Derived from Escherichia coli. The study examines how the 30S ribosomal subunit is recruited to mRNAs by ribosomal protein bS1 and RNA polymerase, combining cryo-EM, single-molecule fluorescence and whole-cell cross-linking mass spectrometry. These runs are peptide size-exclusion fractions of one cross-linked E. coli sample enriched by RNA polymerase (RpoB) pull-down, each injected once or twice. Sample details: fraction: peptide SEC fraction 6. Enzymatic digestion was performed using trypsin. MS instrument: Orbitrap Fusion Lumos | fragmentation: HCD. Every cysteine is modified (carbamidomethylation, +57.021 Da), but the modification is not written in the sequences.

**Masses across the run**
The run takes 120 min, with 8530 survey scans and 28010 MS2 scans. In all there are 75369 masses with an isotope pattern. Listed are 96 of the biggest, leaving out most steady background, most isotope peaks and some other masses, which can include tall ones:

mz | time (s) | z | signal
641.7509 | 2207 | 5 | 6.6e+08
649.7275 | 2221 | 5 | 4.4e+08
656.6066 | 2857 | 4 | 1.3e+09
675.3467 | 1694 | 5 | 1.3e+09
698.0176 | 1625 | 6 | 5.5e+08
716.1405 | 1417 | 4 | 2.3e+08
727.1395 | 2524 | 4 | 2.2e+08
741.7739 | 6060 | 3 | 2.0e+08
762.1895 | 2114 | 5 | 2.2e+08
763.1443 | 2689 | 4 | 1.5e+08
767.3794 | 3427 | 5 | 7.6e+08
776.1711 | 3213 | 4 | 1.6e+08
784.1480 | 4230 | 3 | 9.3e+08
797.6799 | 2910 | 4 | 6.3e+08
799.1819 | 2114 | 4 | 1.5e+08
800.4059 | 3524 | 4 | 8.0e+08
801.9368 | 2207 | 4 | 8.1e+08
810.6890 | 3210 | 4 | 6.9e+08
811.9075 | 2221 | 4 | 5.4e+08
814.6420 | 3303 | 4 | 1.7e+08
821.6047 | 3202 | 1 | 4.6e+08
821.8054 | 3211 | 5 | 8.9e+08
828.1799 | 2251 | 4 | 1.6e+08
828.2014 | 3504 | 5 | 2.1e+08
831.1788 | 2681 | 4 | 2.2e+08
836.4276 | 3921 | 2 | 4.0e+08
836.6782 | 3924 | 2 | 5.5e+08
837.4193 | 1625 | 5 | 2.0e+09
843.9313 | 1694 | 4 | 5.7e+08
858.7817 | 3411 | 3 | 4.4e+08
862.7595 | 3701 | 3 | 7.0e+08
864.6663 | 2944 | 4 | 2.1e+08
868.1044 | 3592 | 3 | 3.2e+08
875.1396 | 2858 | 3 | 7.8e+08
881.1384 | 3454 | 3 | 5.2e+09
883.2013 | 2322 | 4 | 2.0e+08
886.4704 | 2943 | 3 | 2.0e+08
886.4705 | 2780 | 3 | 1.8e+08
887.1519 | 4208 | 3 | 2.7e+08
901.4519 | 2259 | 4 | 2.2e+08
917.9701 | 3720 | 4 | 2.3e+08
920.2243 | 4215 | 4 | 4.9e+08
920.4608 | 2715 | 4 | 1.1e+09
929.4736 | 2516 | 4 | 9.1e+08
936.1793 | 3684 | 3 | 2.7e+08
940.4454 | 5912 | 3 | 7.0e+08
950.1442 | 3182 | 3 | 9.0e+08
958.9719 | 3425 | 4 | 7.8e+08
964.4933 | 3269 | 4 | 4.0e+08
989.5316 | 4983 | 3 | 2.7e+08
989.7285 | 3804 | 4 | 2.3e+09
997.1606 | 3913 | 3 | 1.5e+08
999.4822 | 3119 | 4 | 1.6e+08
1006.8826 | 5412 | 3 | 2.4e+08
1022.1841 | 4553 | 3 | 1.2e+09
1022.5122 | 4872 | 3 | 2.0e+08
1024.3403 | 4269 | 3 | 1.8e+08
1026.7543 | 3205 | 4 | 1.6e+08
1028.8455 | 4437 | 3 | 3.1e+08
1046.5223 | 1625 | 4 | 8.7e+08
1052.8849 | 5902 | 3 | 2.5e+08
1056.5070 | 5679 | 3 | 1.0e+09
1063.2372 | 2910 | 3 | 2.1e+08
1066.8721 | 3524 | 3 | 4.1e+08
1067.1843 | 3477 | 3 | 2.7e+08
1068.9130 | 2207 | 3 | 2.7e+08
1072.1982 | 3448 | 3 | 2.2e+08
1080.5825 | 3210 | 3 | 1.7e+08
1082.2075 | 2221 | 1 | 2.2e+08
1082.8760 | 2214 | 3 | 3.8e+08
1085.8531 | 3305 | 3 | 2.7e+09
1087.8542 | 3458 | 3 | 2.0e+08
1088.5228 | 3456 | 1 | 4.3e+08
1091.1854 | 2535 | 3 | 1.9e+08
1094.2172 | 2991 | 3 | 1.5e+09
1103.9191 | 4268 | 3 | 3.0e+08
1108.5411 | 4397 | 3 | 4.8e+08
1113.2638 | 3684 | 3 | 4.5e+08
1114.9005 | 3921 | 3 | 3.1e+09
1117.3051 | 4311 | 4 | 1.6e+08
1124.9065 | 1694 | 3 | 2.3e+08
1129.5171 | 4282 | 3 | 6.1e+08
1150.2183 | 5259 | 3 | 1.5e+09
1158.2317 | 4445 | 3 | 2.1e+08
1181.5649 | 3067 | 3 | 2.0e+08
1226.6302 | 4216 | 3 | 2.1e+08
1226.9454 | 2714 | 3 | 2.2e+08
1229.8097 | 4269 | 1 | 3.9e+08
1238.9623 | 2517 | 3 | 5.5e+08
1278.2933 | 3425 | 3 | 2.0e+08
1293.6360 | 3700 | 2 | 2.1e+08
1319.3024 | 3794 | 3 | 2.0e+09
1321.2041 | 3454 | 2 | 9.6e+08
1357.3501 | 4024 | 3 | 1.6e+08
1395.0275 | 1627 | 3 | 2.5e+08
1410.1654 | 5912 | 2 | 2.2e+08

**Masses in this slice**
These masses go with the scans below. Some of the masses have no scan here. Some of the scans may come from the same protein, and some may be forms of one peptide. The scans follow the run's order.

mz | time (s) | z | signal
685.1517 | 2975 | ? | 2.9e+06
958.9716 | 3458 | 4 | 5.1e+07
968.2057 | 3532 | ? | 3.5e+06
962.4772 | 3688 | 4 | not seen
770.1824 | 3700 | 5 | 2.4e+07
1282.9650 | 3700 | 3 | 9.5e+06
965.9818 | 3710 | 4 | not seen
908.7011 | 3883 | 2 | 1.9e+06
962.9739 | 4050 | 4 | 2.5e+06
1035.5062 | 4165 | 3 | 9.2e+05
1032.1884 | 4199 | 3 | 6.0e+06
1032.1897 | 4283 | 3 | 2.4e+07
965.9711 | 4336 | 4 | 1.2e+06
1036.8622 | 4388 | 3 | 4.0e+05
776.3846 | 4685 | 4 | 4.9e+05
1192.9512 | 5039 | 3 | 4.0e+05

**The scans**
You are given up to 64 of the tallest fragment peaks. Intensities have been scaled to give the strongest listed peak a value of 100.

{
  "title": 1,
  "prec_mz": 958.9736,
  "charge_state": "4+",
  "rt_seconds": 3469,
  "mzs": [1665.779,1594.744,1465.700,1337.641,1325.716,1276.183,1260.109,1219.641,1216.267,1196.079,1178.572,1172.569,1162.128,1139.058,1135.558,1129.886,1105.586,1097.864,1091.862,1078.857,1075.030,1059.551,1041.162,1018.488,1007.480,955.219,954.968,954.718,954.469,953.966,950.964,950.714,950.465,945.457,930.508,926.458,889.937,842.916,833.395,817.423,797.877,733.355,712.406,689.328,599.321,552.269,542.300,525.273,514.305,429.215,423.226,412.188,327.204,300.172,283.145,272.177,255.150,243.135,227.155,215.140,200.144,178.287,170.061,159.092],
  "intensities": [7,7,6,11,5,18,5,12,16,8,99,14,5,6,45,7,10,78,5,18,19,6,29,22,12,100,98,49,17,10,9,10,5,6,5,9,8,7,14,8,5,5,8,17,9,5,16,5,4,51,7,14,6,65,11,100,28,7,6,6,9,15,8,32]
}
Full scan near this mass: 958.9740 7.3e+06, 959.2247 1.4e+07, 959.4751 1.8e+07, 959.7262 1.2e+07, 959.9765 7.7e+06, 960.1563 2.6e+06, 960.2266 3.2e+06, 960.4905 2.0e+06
Matches:
1. WLELGLTDEEKQNQLEQLAEQYDELKHEFEK 99%
Source protein: DNA-directed RNA polymerase subunit beta (rpoB, P0A8V4)
Ions assigned:
159.09 → W immonium
215.14 → internal-LT
243.14 → internal-LE
272.18 → a2
300.17 → b2
423.23 → y3
429.22 → b3
514.31 → a4
542.30 → b4
552.27 → y4
599.32 → b5
689.33 → y5
712.41 → b6
733.36 → y11++
797.88 → y12++
817.42 → y6
833.40 → y13++
842.92 → b14++
889.94 → y14++
930.51 → y7
945.46 → y15-NH3++
953.97 → y15++
954.47 → precursor-H2O++++
954.72 → precursor-NH3++++
954.97 → b16-H2O++
1007.48 → y24+++
1018.49 → y16++
1041.16 → y25+++
1059.55 → y8
1075.03 → y17++
1078.86 → y26+++
1097.86 → y27+++
1135.56 → y28+++
1139.06 → y18++
1178.57 → y29+++
1196.08 → y19++
1216.27 → y30+++
1260.11 → y20++
1337.64 → y10
1465.70 → y11
1594.74 → y12
1665.78 → y13

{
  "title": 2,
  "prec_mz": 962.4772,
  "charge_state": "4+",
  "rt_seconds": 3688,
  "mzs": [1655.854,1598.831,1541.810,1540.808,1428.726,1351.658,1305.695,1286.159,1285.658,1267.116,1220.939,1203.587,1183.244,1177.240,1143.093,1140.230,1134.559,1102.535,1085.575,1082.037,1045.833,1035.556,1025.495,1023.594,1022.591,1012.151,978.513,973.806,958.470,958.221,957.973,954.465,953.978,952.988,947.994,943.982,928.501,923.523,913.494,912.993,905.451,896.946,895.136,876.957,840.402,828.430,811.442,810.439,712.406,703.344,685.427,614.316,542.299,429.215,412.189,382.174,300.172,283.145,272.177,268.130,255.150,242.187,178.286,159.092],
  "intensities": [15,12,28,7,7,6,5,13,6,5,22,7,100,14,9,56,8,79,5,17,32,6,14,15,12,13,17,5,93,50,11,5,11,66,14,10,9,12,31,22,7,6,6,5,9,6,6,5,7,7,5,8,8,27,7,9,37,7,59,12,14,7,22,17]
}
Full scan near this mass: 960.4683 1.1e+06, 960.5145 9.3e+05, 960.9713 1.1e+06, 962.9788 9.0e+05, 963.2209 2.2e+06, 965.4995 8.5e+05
Matches:
1. WLELGLTDEEKQNQLEQLAEQYDELKHE[Methyl]FEK 20%
2. WLELGLTDEEKQNQLEQLAEQYDELKHEFE[Methyl]K 20%
Source protein: DNA-directed RNA polymerase subunit beta (rpoB, P0A8V4), if the peptide is right
Ions assigned, taking the likeliest candidate:
159.09 → W immonium
242.19 → internal-LK
272.18 → a2
300.17 → b2
429.22 → b3
542.30 → b4
703.34 → y5
712.41 → b6
840.40 → y13++
896.95 → y14++
957.97 → precursor-H2O++++
958.22 → precursor-NH3++++
958.47 → precursor-NH3++++ isotope
973.81 → y23+++
1012.15 → y24+++
1025.50 → y16++
1045.83 → y25+++
1082.04 → y17++
1102.54 → y27+++
1140.23 → y28+++
1183.24 → y29+++
1220.94 → y30+++
1267.12 → y20++
1351.66 → y10

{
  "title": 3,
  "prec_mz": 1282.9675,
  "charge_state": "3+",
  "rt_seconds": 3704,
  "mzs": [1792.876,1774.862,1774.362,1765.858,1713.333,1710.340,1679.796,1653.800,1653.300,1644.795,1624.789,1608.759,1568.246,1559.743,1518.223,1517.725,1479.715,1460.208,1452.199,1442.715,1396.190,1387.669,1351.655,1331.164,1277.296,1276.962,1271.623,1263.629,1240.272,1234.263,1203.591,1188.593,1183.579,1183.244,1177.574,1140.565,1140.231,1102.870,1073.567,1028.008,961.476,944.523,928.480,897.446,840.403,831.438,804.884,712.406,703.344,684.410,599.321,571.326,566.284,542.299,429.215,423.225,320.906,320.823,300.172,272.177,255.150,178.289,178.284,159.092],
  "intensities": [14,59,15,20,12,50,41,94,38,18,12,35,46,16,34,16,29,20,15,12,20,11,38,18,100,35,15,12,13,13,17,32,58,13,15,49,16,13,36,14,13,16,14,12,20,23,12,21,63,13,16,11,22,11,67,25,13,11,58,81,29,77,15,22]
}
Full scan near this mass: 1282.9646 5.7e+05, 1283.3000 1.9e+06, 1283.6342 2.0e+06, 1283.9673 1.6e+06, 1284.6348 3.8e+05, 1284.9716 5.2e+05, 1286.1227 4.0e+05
Compared with scan 1, this peptide measures about 14.02 Da heavier. The peaks in common include scan 1's b2, b3, b4, b5, b6 and y3. Moved by the same mass: scan 1's y4 to 566.28, y5 to 703.34, y6 to 831.44, y7 to 944.52, y8 to 1073.57.
Matches:
1. WLELGLTDEEKQNQLEQLAEQYDELKHE[Methyl]FEK 85%
Source protein: DNA-directed RNA polymerase subunit beta (rpoB, P0A8V4)
Ions assigned:
159.09 → W immonium
272.18 → a2
300.17 → b2
423.23 → y3
429.22 → b3
542.30 → b4
566.28 → y4
571.33 → a5
599.32 → b5
684.41 → a6
703.34 → y5
712.41 → b6
804.88 → y12++
831.44 → y6
840.40 → y13++
928.48 → b8
944.52 → y7
1028.01 → b17++
1073.57 → y8
1140.23 → y28+++
1140.57 → y28+++ isotope
1183.24 → y29+++
1188.59 → y9
1276.96 → precursor-H2O+++
1277.30 → precursor-NH3+++
1331.16 → y21++
1351.66 → y10
1387.67 → b23++
1442.72 → b12
1452.20 → b24++
1460.21 → y23++
1479.72 → y11
1517.73 → y24++
1518.22 → y24++ isotope
1559.74 → y25-NH3++
1568.25 → y25++
1608.76 → y12
1624.79 → y26++
1644.80 → y27-NH3++
1653.30 → y27++
1653.80 → y27++ isotope
1679.80 → y13
1765.86 → y29-NH3++
1774.36 → y29++
1774.86 → y14-H2O
1792.88 → y14

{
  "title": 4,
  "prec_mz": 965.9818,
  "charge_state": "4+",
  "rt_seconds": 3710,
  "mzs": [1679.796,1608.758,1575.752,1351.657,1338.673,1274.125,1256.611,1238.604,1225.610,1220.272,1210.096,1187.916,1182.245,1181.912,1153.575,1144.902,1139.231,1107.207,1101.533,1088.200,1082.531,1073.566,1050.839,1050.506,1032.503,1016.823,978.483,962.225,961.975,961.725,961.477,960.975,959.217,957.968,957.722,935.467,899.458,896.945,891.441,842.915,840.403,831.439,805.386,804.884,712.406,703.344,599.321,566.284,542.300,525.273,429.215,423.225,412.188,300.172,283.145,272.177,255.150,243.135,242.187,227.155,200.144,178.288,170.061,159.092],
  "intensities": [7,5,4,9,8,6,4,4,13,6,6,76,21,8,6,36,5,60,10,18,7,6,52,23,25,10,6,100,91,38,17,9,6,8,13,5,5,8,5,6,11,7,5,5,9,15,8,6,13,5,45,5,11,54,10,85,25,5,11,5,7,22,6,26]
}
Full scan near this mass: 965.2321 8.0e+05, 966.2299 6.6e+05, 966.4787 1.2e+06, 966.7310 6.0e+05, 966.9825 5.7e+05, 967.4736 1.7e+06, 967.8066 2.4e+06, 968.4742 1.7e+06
Relative to scan 3, the neutral mass is about 14.02 Da heavier. The peaks in common include scan 3's y5, y6, y8, y10, y12, y12++, y13 and y13++. Shifted by that mass, divided by the ion's charge: that scan's y28+++ to 1144.90, y29+++ to 1187.92.
Matches:
1. WLELGLTDEEKQNQLE[Methyl]QLAEQYDELKHE[Methyl]FEK 80%
2. WLELGLTDEEKQNQLE[Methyl]QLAEQYDELKHEFE[Methyl]K 5%
Source protein: DNA-directed RNA polymerase subunit beta (rpoB, P0A8V4)
Ions assigned, taking the likeliest candidate:
159.09 → W immonium
242.19 → internal-LK
243.14 → internal-LE
272.18 → a2
300.17 → b2
423.23 → y3
429.22 → b3
542.30 → b4
566.28 → y4
599.32 → b5
703.34 → y5
712.41 → b6
804.88 → y12++
805.39 → y12++ isotope
831.44 → y6
840.40 → y13++
842.92 → b14++
896.95 → y14++
899.46 → b15++
935.47 → y22+++
960.98 → y15++
961.48 → precursor-H2O++++
961.73 → precursor-NH3++++
961.98 → b16-H2O++
978.48 → y23+++
1016.82 → y24+++
1032.50 → y16++
1050.51 → y25+++
1050.84 → y25+++ isotope
1073.57 → y8
1088.20 → y26+++
1107.21 → y27+++
1144.90 → y28+++
1187.92 → y29+++
1210.10 → y19++
1225.61 → y30+++
1274.13 → y20++
1351.66 → y10
1608.76 → y12
1679.80 → y13

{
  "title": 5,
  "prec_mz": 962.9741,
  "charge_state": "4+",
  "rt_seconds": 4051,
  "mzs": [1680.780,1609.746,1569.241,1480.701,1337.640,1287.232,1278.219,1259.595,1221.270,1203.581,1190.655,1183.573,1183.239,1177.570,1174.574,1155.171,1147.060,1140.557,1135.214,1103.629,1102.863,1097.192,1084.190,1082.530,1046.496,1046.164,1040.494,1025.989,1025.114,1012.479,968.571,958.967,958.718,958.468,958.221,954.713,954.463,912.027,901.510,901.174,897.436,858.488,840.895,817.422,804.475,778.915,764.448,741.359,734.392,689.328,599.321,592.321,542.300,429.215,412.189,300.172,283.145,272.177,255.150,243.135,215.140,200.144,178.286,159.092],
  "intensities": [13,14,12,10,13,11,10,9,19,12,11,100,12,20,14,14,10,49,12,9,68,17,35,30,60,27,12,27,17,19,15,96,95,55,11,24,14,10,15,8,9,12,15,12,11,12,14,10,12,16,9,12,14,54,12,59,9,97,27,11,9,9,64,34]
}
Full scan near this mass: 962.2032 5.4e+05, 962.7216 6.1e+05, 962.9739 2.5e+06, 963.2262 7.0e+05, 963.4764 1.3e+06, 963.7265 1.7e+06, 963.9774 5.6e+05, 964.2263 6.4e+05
Matches: unassigned

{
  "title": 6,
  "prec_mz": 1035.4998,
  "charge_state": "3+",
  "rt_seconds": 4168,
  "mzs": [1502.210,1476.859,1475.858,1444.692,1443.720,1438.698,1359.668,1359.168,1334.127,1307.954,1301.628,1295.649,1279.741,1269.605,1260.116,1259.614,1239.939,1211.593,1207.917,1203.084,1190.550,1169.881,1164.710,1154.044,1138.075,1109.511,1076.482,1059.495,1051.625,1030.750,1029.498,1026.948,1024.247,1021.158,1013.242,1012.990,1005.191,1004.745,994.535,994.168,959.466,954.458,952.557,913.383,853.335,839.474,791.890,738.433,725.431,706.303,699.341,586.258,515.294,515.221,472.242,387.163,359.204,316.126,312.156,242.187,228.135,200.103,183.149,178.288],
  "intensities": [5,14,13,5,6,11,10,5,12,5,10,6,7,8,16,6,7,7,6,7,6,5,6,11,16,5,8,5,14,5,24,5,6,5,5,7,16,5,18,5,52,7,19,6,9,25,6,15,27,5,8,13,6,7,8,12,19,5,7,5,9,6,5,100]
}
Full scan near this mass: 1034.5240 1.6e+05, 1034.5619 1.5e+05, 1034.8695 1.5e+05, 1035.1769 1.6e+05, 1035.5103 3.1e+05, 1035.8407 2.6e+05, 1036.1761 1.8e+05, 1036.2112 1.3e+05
Matches:
1. INPIEDM[Oxidation]PYDENGTPVDIVLNPLGVPSR, carrying an aluminium ion in place of three protons (+23.958 Da) at an undetermined site 90%
Source protein: DNA-directed RNA polymerase subunit beta (rpoB, P0A8V4)
Ions assigned:
228.14 → b2
312.16 → internal-PVD
359.20 → y3
515.29 → y5
706.30 → b6
725.43 → y7
738.43 → y14++
839.47 → y8
853.34 → b7
952.56 → y9
1029.50 → precursor-H2O+++
1051.63 → y10
1164.71 → y11
1279.74 → y12
1475.86 → y14
1476.86 → y14 isotope

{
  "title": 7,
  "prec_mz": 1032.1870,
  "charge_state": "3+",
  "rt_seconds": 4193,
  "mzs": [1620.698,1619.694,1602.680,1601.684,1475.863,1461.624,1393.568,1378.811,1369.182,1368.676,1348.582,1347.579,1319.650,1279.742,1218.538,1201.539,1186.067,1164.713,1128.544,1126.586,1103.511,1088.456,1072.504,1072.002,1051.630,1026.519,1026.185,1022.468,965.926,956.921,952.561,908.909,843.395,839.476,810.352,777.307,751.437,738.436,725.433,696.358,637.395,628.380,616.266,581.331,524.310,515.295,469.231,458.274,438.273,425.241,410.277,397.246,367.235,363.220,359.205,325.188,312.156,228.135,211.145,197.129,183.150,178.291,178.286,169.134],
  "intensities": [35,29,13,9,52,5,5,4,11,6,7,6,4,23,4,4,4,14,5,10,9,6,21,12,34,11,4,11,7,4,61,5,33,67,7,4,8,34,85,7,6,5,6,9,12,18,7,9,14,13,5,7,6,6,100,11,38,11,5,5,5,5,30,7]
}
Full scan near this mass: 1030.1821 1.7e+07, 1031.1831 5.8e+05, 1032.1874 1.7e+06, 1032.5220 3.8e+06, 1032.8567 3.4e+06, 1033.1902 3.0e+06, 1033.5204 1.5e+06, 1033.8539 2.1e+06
Against scan 6, this peptide measures about 9.94 Da lighter. Shared peaks include that scan's y7, y8, y9, y10, y11, y12, y14 and y14++. Moved by the same mass: that scan's b6 to 696.36, b7 to 843.40.
Matches:
1. INPIE[Methyl]DM[Oxidation]PYDENGTPVDIVLNPLGVPSR 85%
Source protein: DNA-directed RNA polymerase subunit beta (rpoB, P0A8V4)
Ions assigned:
169.13 → internal-PV-CO
183.15 → internal-PI-CO
197.13 → internal-PV
211.15 → internal-PI
228.14 → b2
312.16 → internal-PVD
325.19 → b3
359.21 → y3
363.22 → y7++
367.24 → internal-PLGV
410.28 → a4
425.24 → internal-PVDI
438.27 → b4
458.27 → y4
469.23 → internal-PIE[Methyl]D
515.30 → y5
524.31 → internal-PVDIV
581.33 → b5
616.27 → internal-PIE[Methyl]DM[Oxidation]
628.38 → y6
637.40 → internal-PVDIVL
696.36 → b6
725.43 → y7
738.44 → y14++
839.48 → y8
843.40 → b7
952.56 → y9
1026.19 → precursor-H2O+++
1026.52 → precursor-NH3+++
1051.63 → y10
1103.51 → b9
1126.59 → y21++
1164.71 → y11
1218.54 → b10
1279.74 → y12
1347.58 → b11
1348.58 → b11 isotope
1378.81 → y13
1461.62 → b12
1475.86 → y14
1601.68 → b14-H2O
1602.68 → b14-NH3
1619.69 → b14
1620.70 → b14 isotope

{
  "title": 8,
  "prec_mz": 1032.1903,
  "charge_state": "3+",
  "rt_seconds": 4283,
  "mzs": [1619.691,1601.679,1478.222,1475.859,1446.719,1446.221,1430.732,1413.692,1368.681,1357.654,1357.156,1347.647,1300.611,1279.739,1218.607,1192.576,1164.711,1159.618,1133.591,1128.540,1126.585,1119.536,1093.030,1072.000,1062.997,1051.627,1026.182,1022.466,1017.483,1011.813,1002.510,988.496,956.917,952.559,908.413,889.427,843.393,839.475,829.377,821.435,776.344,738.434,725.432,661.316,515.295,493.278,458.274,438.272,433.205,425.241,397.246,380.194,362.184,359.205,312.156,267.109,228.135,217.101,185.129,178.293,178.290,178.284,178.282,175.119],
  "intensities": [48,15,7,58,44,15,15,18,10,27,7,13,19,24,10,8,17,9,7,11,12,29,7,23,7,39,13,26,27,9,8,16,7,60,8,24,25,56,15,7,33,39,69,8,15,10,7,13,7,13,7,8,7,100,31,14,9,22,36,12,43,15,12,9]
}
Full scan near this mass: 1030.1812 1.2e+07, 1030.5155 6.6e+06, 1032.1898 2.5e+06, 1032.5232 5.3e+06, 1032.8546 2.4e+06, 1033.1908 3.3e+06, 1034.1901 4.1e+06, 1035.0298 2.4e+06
Matches: not identified

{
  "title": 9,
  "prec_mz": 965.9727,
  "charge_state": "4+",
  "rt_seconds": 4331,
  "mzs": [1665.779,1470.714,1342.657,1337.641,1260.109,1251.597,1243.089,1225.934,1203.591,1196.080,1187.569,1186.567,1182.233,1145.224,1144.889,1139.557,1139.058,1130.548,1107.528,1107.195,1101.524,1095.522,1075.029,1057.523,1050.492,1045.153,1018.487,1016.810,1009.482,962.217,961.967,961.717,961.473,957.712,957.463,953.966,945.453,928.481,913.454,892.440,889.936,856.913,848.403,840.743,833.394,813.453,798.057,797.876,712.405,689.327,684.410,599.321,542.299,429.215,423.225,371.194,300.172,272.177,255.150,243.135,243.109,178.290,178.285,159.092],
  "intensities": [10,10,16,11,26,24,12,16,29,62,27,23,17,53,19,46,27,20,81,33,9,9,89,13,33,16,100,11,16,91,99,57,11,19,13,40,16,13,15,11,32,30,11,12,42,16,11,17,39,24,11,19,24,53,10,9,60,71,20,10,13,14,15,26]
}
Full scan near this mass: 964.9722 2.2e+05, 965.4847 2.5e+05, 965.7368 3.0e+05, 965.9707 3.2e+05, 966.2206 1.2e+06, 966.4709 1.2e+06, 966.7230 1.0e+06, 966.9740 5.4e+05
Relative to scan 1, the neutral mass is about 28.00 Da heavier. The peaks in common include scan 1's y13++, y14++, y15++, y16++, y17++, y18++, y19++ and y20++. Moved by the same mass, divided by the ion's charge: scan 1's b14++ to 856.91, y24+++ to 1016.81, y25+++ to 1050.49, y27+++ to 1107.20, y28+++ to 1144.89.
Matches:
1. WLELGLTDEEK[Formyl]QNQLEQLAEQYDELKHEFEK 90%
Source protein: DNA-directed RNA polymerase subunit beta (rpoB, P0A8V4)
Ions assigned:
159.09 → W immonium
243.11 → internal-QN
243.14 → internal-LE
272.18 → a2
300.17 → b2
371.19 → internal-QLE
423.23 → y3
429.22 → b3
542.30 → b4
599.32 → b5
684.41 → a6
689.33 → y5
712.41 → b6
797.88 → y12++
813.45 → b7
833.39 → y13++
848.40 → b14-NH3++
856.91 → b14++
889.94 → y14++
892.44 → y21+++
913.45 → b15++
928.48 → b8
945.45 → y15-NH3++
953.97 → y15++
961.47 → precursor-H2O++++
961.72 → precursor-NH3++++
961.97 → precursor-NH3++++ isotope
962.22 → precursor-NH3++++ 2nd isotope
1009.48 → y16-H2O++
1016.81 → y24+++
1018.49 → y16++
1050.49 → y25+++
1057.52 → b9
1075.03 → y17++
1107.20 → y27+++
1107.53 → y27+++ isotope
1130.55 → y18-NH3++
1139.06 → y18++
1139.56 → y18++ isotope
1144.89 → y28+++
1145.22 → y28+++ isotope
1186.57 → b10
1187.57 → y19-NH3++
1196.08 → y19++
1251.60 → y20-NH3++
1260.11 → y20++
1337.64 → y10
1342.66 → b11
1470.71 → b12
1665.78 → y13

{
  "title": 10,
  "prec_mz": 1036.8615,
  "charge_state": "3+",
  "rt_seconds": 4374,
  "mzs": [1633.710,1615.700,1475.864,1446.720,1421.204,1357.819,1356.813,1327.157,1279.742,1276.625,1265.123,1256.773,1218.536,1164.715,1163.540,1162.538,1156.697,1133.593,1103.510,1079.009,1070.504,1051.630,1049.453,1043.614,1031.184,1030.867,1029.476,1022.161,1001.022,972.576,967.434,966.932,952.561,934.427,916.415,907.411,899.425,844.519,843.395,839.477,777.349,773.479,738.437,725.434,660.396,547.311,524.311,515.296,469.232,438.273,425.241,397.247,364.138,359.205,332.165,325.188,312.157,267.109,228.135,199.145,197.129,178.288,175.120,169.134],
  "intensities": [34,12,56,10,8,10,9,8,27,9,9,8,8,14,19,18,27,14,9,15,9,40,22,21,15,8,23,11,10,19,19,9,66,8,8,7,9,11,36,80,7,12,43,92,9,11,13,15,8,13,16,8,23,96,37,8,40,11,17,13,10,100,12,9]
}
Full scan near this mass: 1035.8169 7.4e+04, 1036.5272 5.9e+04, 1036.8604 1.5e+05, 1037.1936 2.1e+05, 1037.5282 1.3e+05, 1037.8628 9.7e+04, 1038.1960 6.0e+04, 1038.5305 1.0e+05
Relative to scan 7, this peptide measures about 14.02 Da heavier. The peaks in common include scan 7's y7, y8, y9, y10, y11, y12, y14 and y14++. Moved by the same mass, divided by the ion's charge: that scan's b14 to 1633.71, y21++ to 1133.59.
Matches:
1. INPIE[Methyl]DM[Oxidation]PYDE[Methyl]NGTPVDIVLNPLGVPSR 60%
2. INPIED[Methyl]M[Oxidation]PYDE[Methyl]NGTPVDIVLNPLGVPSR 25%
Source protein: DNA-directed RNA polymerase subunit beta (rpoB, P0A8V4)
Ions assigned, taking the likeliest candidate:
169.13 → internal-PV-CO
175.12 → y1
197.13 → internal-PV
228.14 → b2
312.16 → internal-PVD
325.19 → b3
359.21 → y3
425.24 → internal-PVDI
438.27 → b4
469.23 → internal-PIE[Methyl]D
515.30 → y5
524.31 → internal-PVDIV
725.43 → y7
738.44 → y14++
839.48 → y8
843.40 → b7
952.56 → y9
1030.87 → precursor-H2O+++
1031.18 → precursor-NH3+++
1051.63 → y10
1103.51 → b9
1133.59 → y21++
1164.72 → y11
1218.54 → b10
1279.74 → y12
1327.16 → y24-H2O++
1475.86 → y14
1615.70 → b14-H2O
1633.71 → b14

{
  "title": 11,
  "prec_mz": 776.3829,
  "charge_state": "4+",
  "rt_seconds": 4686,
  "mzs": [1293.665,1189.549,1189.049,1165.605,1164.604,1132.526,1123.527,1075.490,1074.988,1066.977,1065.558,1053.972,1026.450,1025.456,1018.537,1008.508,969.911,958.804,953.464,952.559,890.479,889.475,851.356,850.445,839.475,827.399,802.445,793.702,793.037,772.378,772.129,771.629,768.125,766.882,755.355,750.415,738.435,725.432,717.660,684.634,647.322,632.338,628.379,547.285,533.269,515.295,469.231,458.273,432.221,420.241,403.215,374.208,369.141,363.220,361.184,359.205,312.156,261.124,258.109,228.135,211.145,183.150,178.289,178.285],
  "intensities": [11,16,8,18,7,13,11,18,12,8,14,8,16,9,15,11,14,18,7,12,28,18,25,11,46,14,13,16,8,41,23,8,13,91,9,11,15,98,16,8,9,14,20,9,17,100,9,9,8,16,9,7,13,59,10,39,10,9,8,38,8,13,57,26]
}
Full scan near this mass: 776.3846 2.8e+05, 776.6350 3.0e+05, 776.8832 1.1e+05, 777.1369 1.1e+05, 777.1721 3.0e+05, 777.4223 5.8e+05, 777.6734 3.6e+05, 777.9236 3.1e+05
Matches:
1. INPIEDM[Oxidation]PYDENGTPVDIVLNPLGVPSR plus a sodium ion in place of a proton (+21.982 Da), site not determined 40%
Source protein: DNA-directed RNA polymerase subunit beta (rpoB, P0A8V4), if the peptide is right
Ions assigned:
228.14 → b2
312.16 → internal-PVD
359.21 → y3
363.22 → y7++
420.24 → y8++
458.27 → y4
515.30 → y5
628.38 → y6
725.43 → y7
738.44 → y14++
772.13 → precursor-NH3++++
772.38 → precursor-NH3++++ isotope
839.48 → y8
851.36 → b7
952.56 → y9

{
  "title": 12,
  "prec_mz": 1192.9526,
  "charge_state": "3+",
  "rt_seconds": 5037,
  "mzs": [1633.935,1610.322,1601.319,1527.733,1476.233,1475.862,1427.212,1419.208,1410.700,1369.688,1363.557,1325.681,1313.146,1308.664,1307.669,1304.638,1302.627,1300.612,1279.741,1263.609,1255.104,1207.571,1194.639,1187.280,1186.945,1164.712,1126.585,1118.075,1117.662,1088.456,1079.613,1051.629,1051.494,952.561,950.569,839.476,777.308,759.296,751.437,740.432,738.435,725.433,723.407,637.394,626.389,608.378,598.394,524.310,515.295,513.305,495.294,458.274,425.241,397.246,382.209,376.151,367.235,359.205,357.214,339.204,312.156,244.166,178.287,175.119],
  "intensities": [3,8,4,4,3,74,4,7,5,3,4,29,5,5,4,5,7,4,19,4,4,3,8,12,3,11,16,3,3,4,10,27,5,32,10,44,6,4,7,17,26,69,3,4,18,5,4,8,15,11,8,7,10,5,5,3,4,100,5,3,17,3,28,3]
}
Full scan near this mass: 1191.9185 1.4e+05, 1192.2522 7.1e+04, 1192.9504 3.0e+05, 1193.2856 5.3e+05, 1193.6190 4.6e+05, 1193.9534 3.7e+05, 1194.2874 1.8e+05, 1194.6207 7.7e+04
Relative to scan 6, this peptide measures about 472.36 Da heavier. Recurring here: that scan's y7, y8, y9, y10, y11, y12, y14 and y14++. Shifted by that mass: scan 6's b7 to 1325.68 (b12 here).
Matches:
1. GVISK[Formyl]INPIEDMPYDENGTPVDIVLNPLGVPSR 90%
Source protein: DNA-directed RNA polymerase subunit beta (rpoB, P0A8V4)
Ions assigned:
175.12 → y1
312.16 → internal-PVD
339.20 → b4-H2O
357.21 → b4
359.21 → y3
367.24 → internal-PLGV
376.15 → internal-PYD
382.21 → internal-NPLG
425.24 → internal-PVDI
458.27 → y4
495.29 → b5-H2O
513.31 → b5
515.30 → y5
524.31 → internal-PVDIV
598.39 → a6
608.38 → b6-H2O
626.39 → b6
637.39 → internal-PVDIVL
723.41 → b7-NH3
725.43 → y7
738.44 → y14++
740.43 → b7
839.48 → y8
950.57 → b9
952.56 → y9
1051.49 → b19++
1051.63 → y10
1079.61 → b10
1118.08 → y21-NH3++
1126.59 → y21++
1164.71 → y11
1186.95 → precursor-H2O+++
1187.28 → precursor-NH3+++
1194.64 → b11
1255.10 → b23-NH3++
1263.61 → b23++
1279.74 → y12
1304.64 → b24-NH3++
1307.67 → b12-H2O
1308.66 → b12-NH3
1313.15 → b24++
1325.68 → b12
1369.69 → b25++
1410.70 → y26-NH3++
1419.21 → y26++
1475.86 → y14
1476.23 → y27++
1601.32 → b30-NH3++
1633.94 → y16

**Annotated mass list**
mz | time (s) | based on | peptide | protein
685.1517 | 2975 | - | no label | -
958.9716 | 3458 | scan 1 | WLELGLTDEEKQNQLEQLAEQYDELKHEFEK | rpoB
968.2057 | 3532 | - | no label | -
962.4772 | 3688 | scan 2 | WLELGLTDEEKQNQLEQLAEQYDELKHE[Methyl]FEK (only a guess) | rpoB, if the peptide is right
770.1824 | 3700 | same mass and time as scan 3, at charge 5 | WLELGLTDEEKQNQLEQLAEQYDELKHE[Methyl]FEK | rpoB
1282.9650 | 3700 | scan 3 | WLELGLTDEEKQNQLEQLAEQYDELKHE[Methyl]FEK | rpoB
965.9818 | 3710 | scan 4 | WLELGLTDEEKQNQLE[Methyl]QLAEQYDELKHE[Methyl]FEK (site uncertain) | rpoB
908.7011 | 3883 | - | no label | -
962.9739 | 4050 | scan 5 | no label | -
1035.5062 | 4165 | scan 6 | INPIEDM[Oxidation]PYDENGTPVDIVLNPLGVPSR with an aluminium ion in place of three protons (+23.958 Da) (unlocalised) | rpoB
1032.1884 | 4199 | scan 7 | INPIE[Methyl]DM[Oxidation]PYDENGTPVDIVLNPLGVPSR | rpoB
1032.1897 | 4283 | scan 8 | no label | -
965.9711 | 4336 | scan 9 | WLELGLTDEEK[Formyl]QNQLEQLAEQYDELKHEFEK | rpoB
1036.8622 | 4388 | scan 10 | INPIE[Methyl]DM[Oxidation]PYDE[Methyl]NGTPVDIVLNPLGVPSR (site uncertain) | rpoB
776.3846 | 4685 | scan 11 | INPIEDM[Oxidation]PYDENGTPVDIVLNPLGVPSR with a sodium ion in place of a proton (+21.982 Da); the site is not settled (only a guess) | rpoB, if the peptide is right
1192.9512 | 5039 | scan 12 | GVISK[Formyl]INPIEDMPYDENGTPVDIVLNPLGVPSR | rpoB

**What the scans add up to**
- Scans 1, 3, 4, 6, 7, 9, 10 and 12: 3 peptides of DNA-directed RNA polymerase subunit beta (rpoB, P0A8V4). These scans cover residues 997-1027 and 1074-1106 of its 1342 residues. Scans 2 and 11 may belong here too.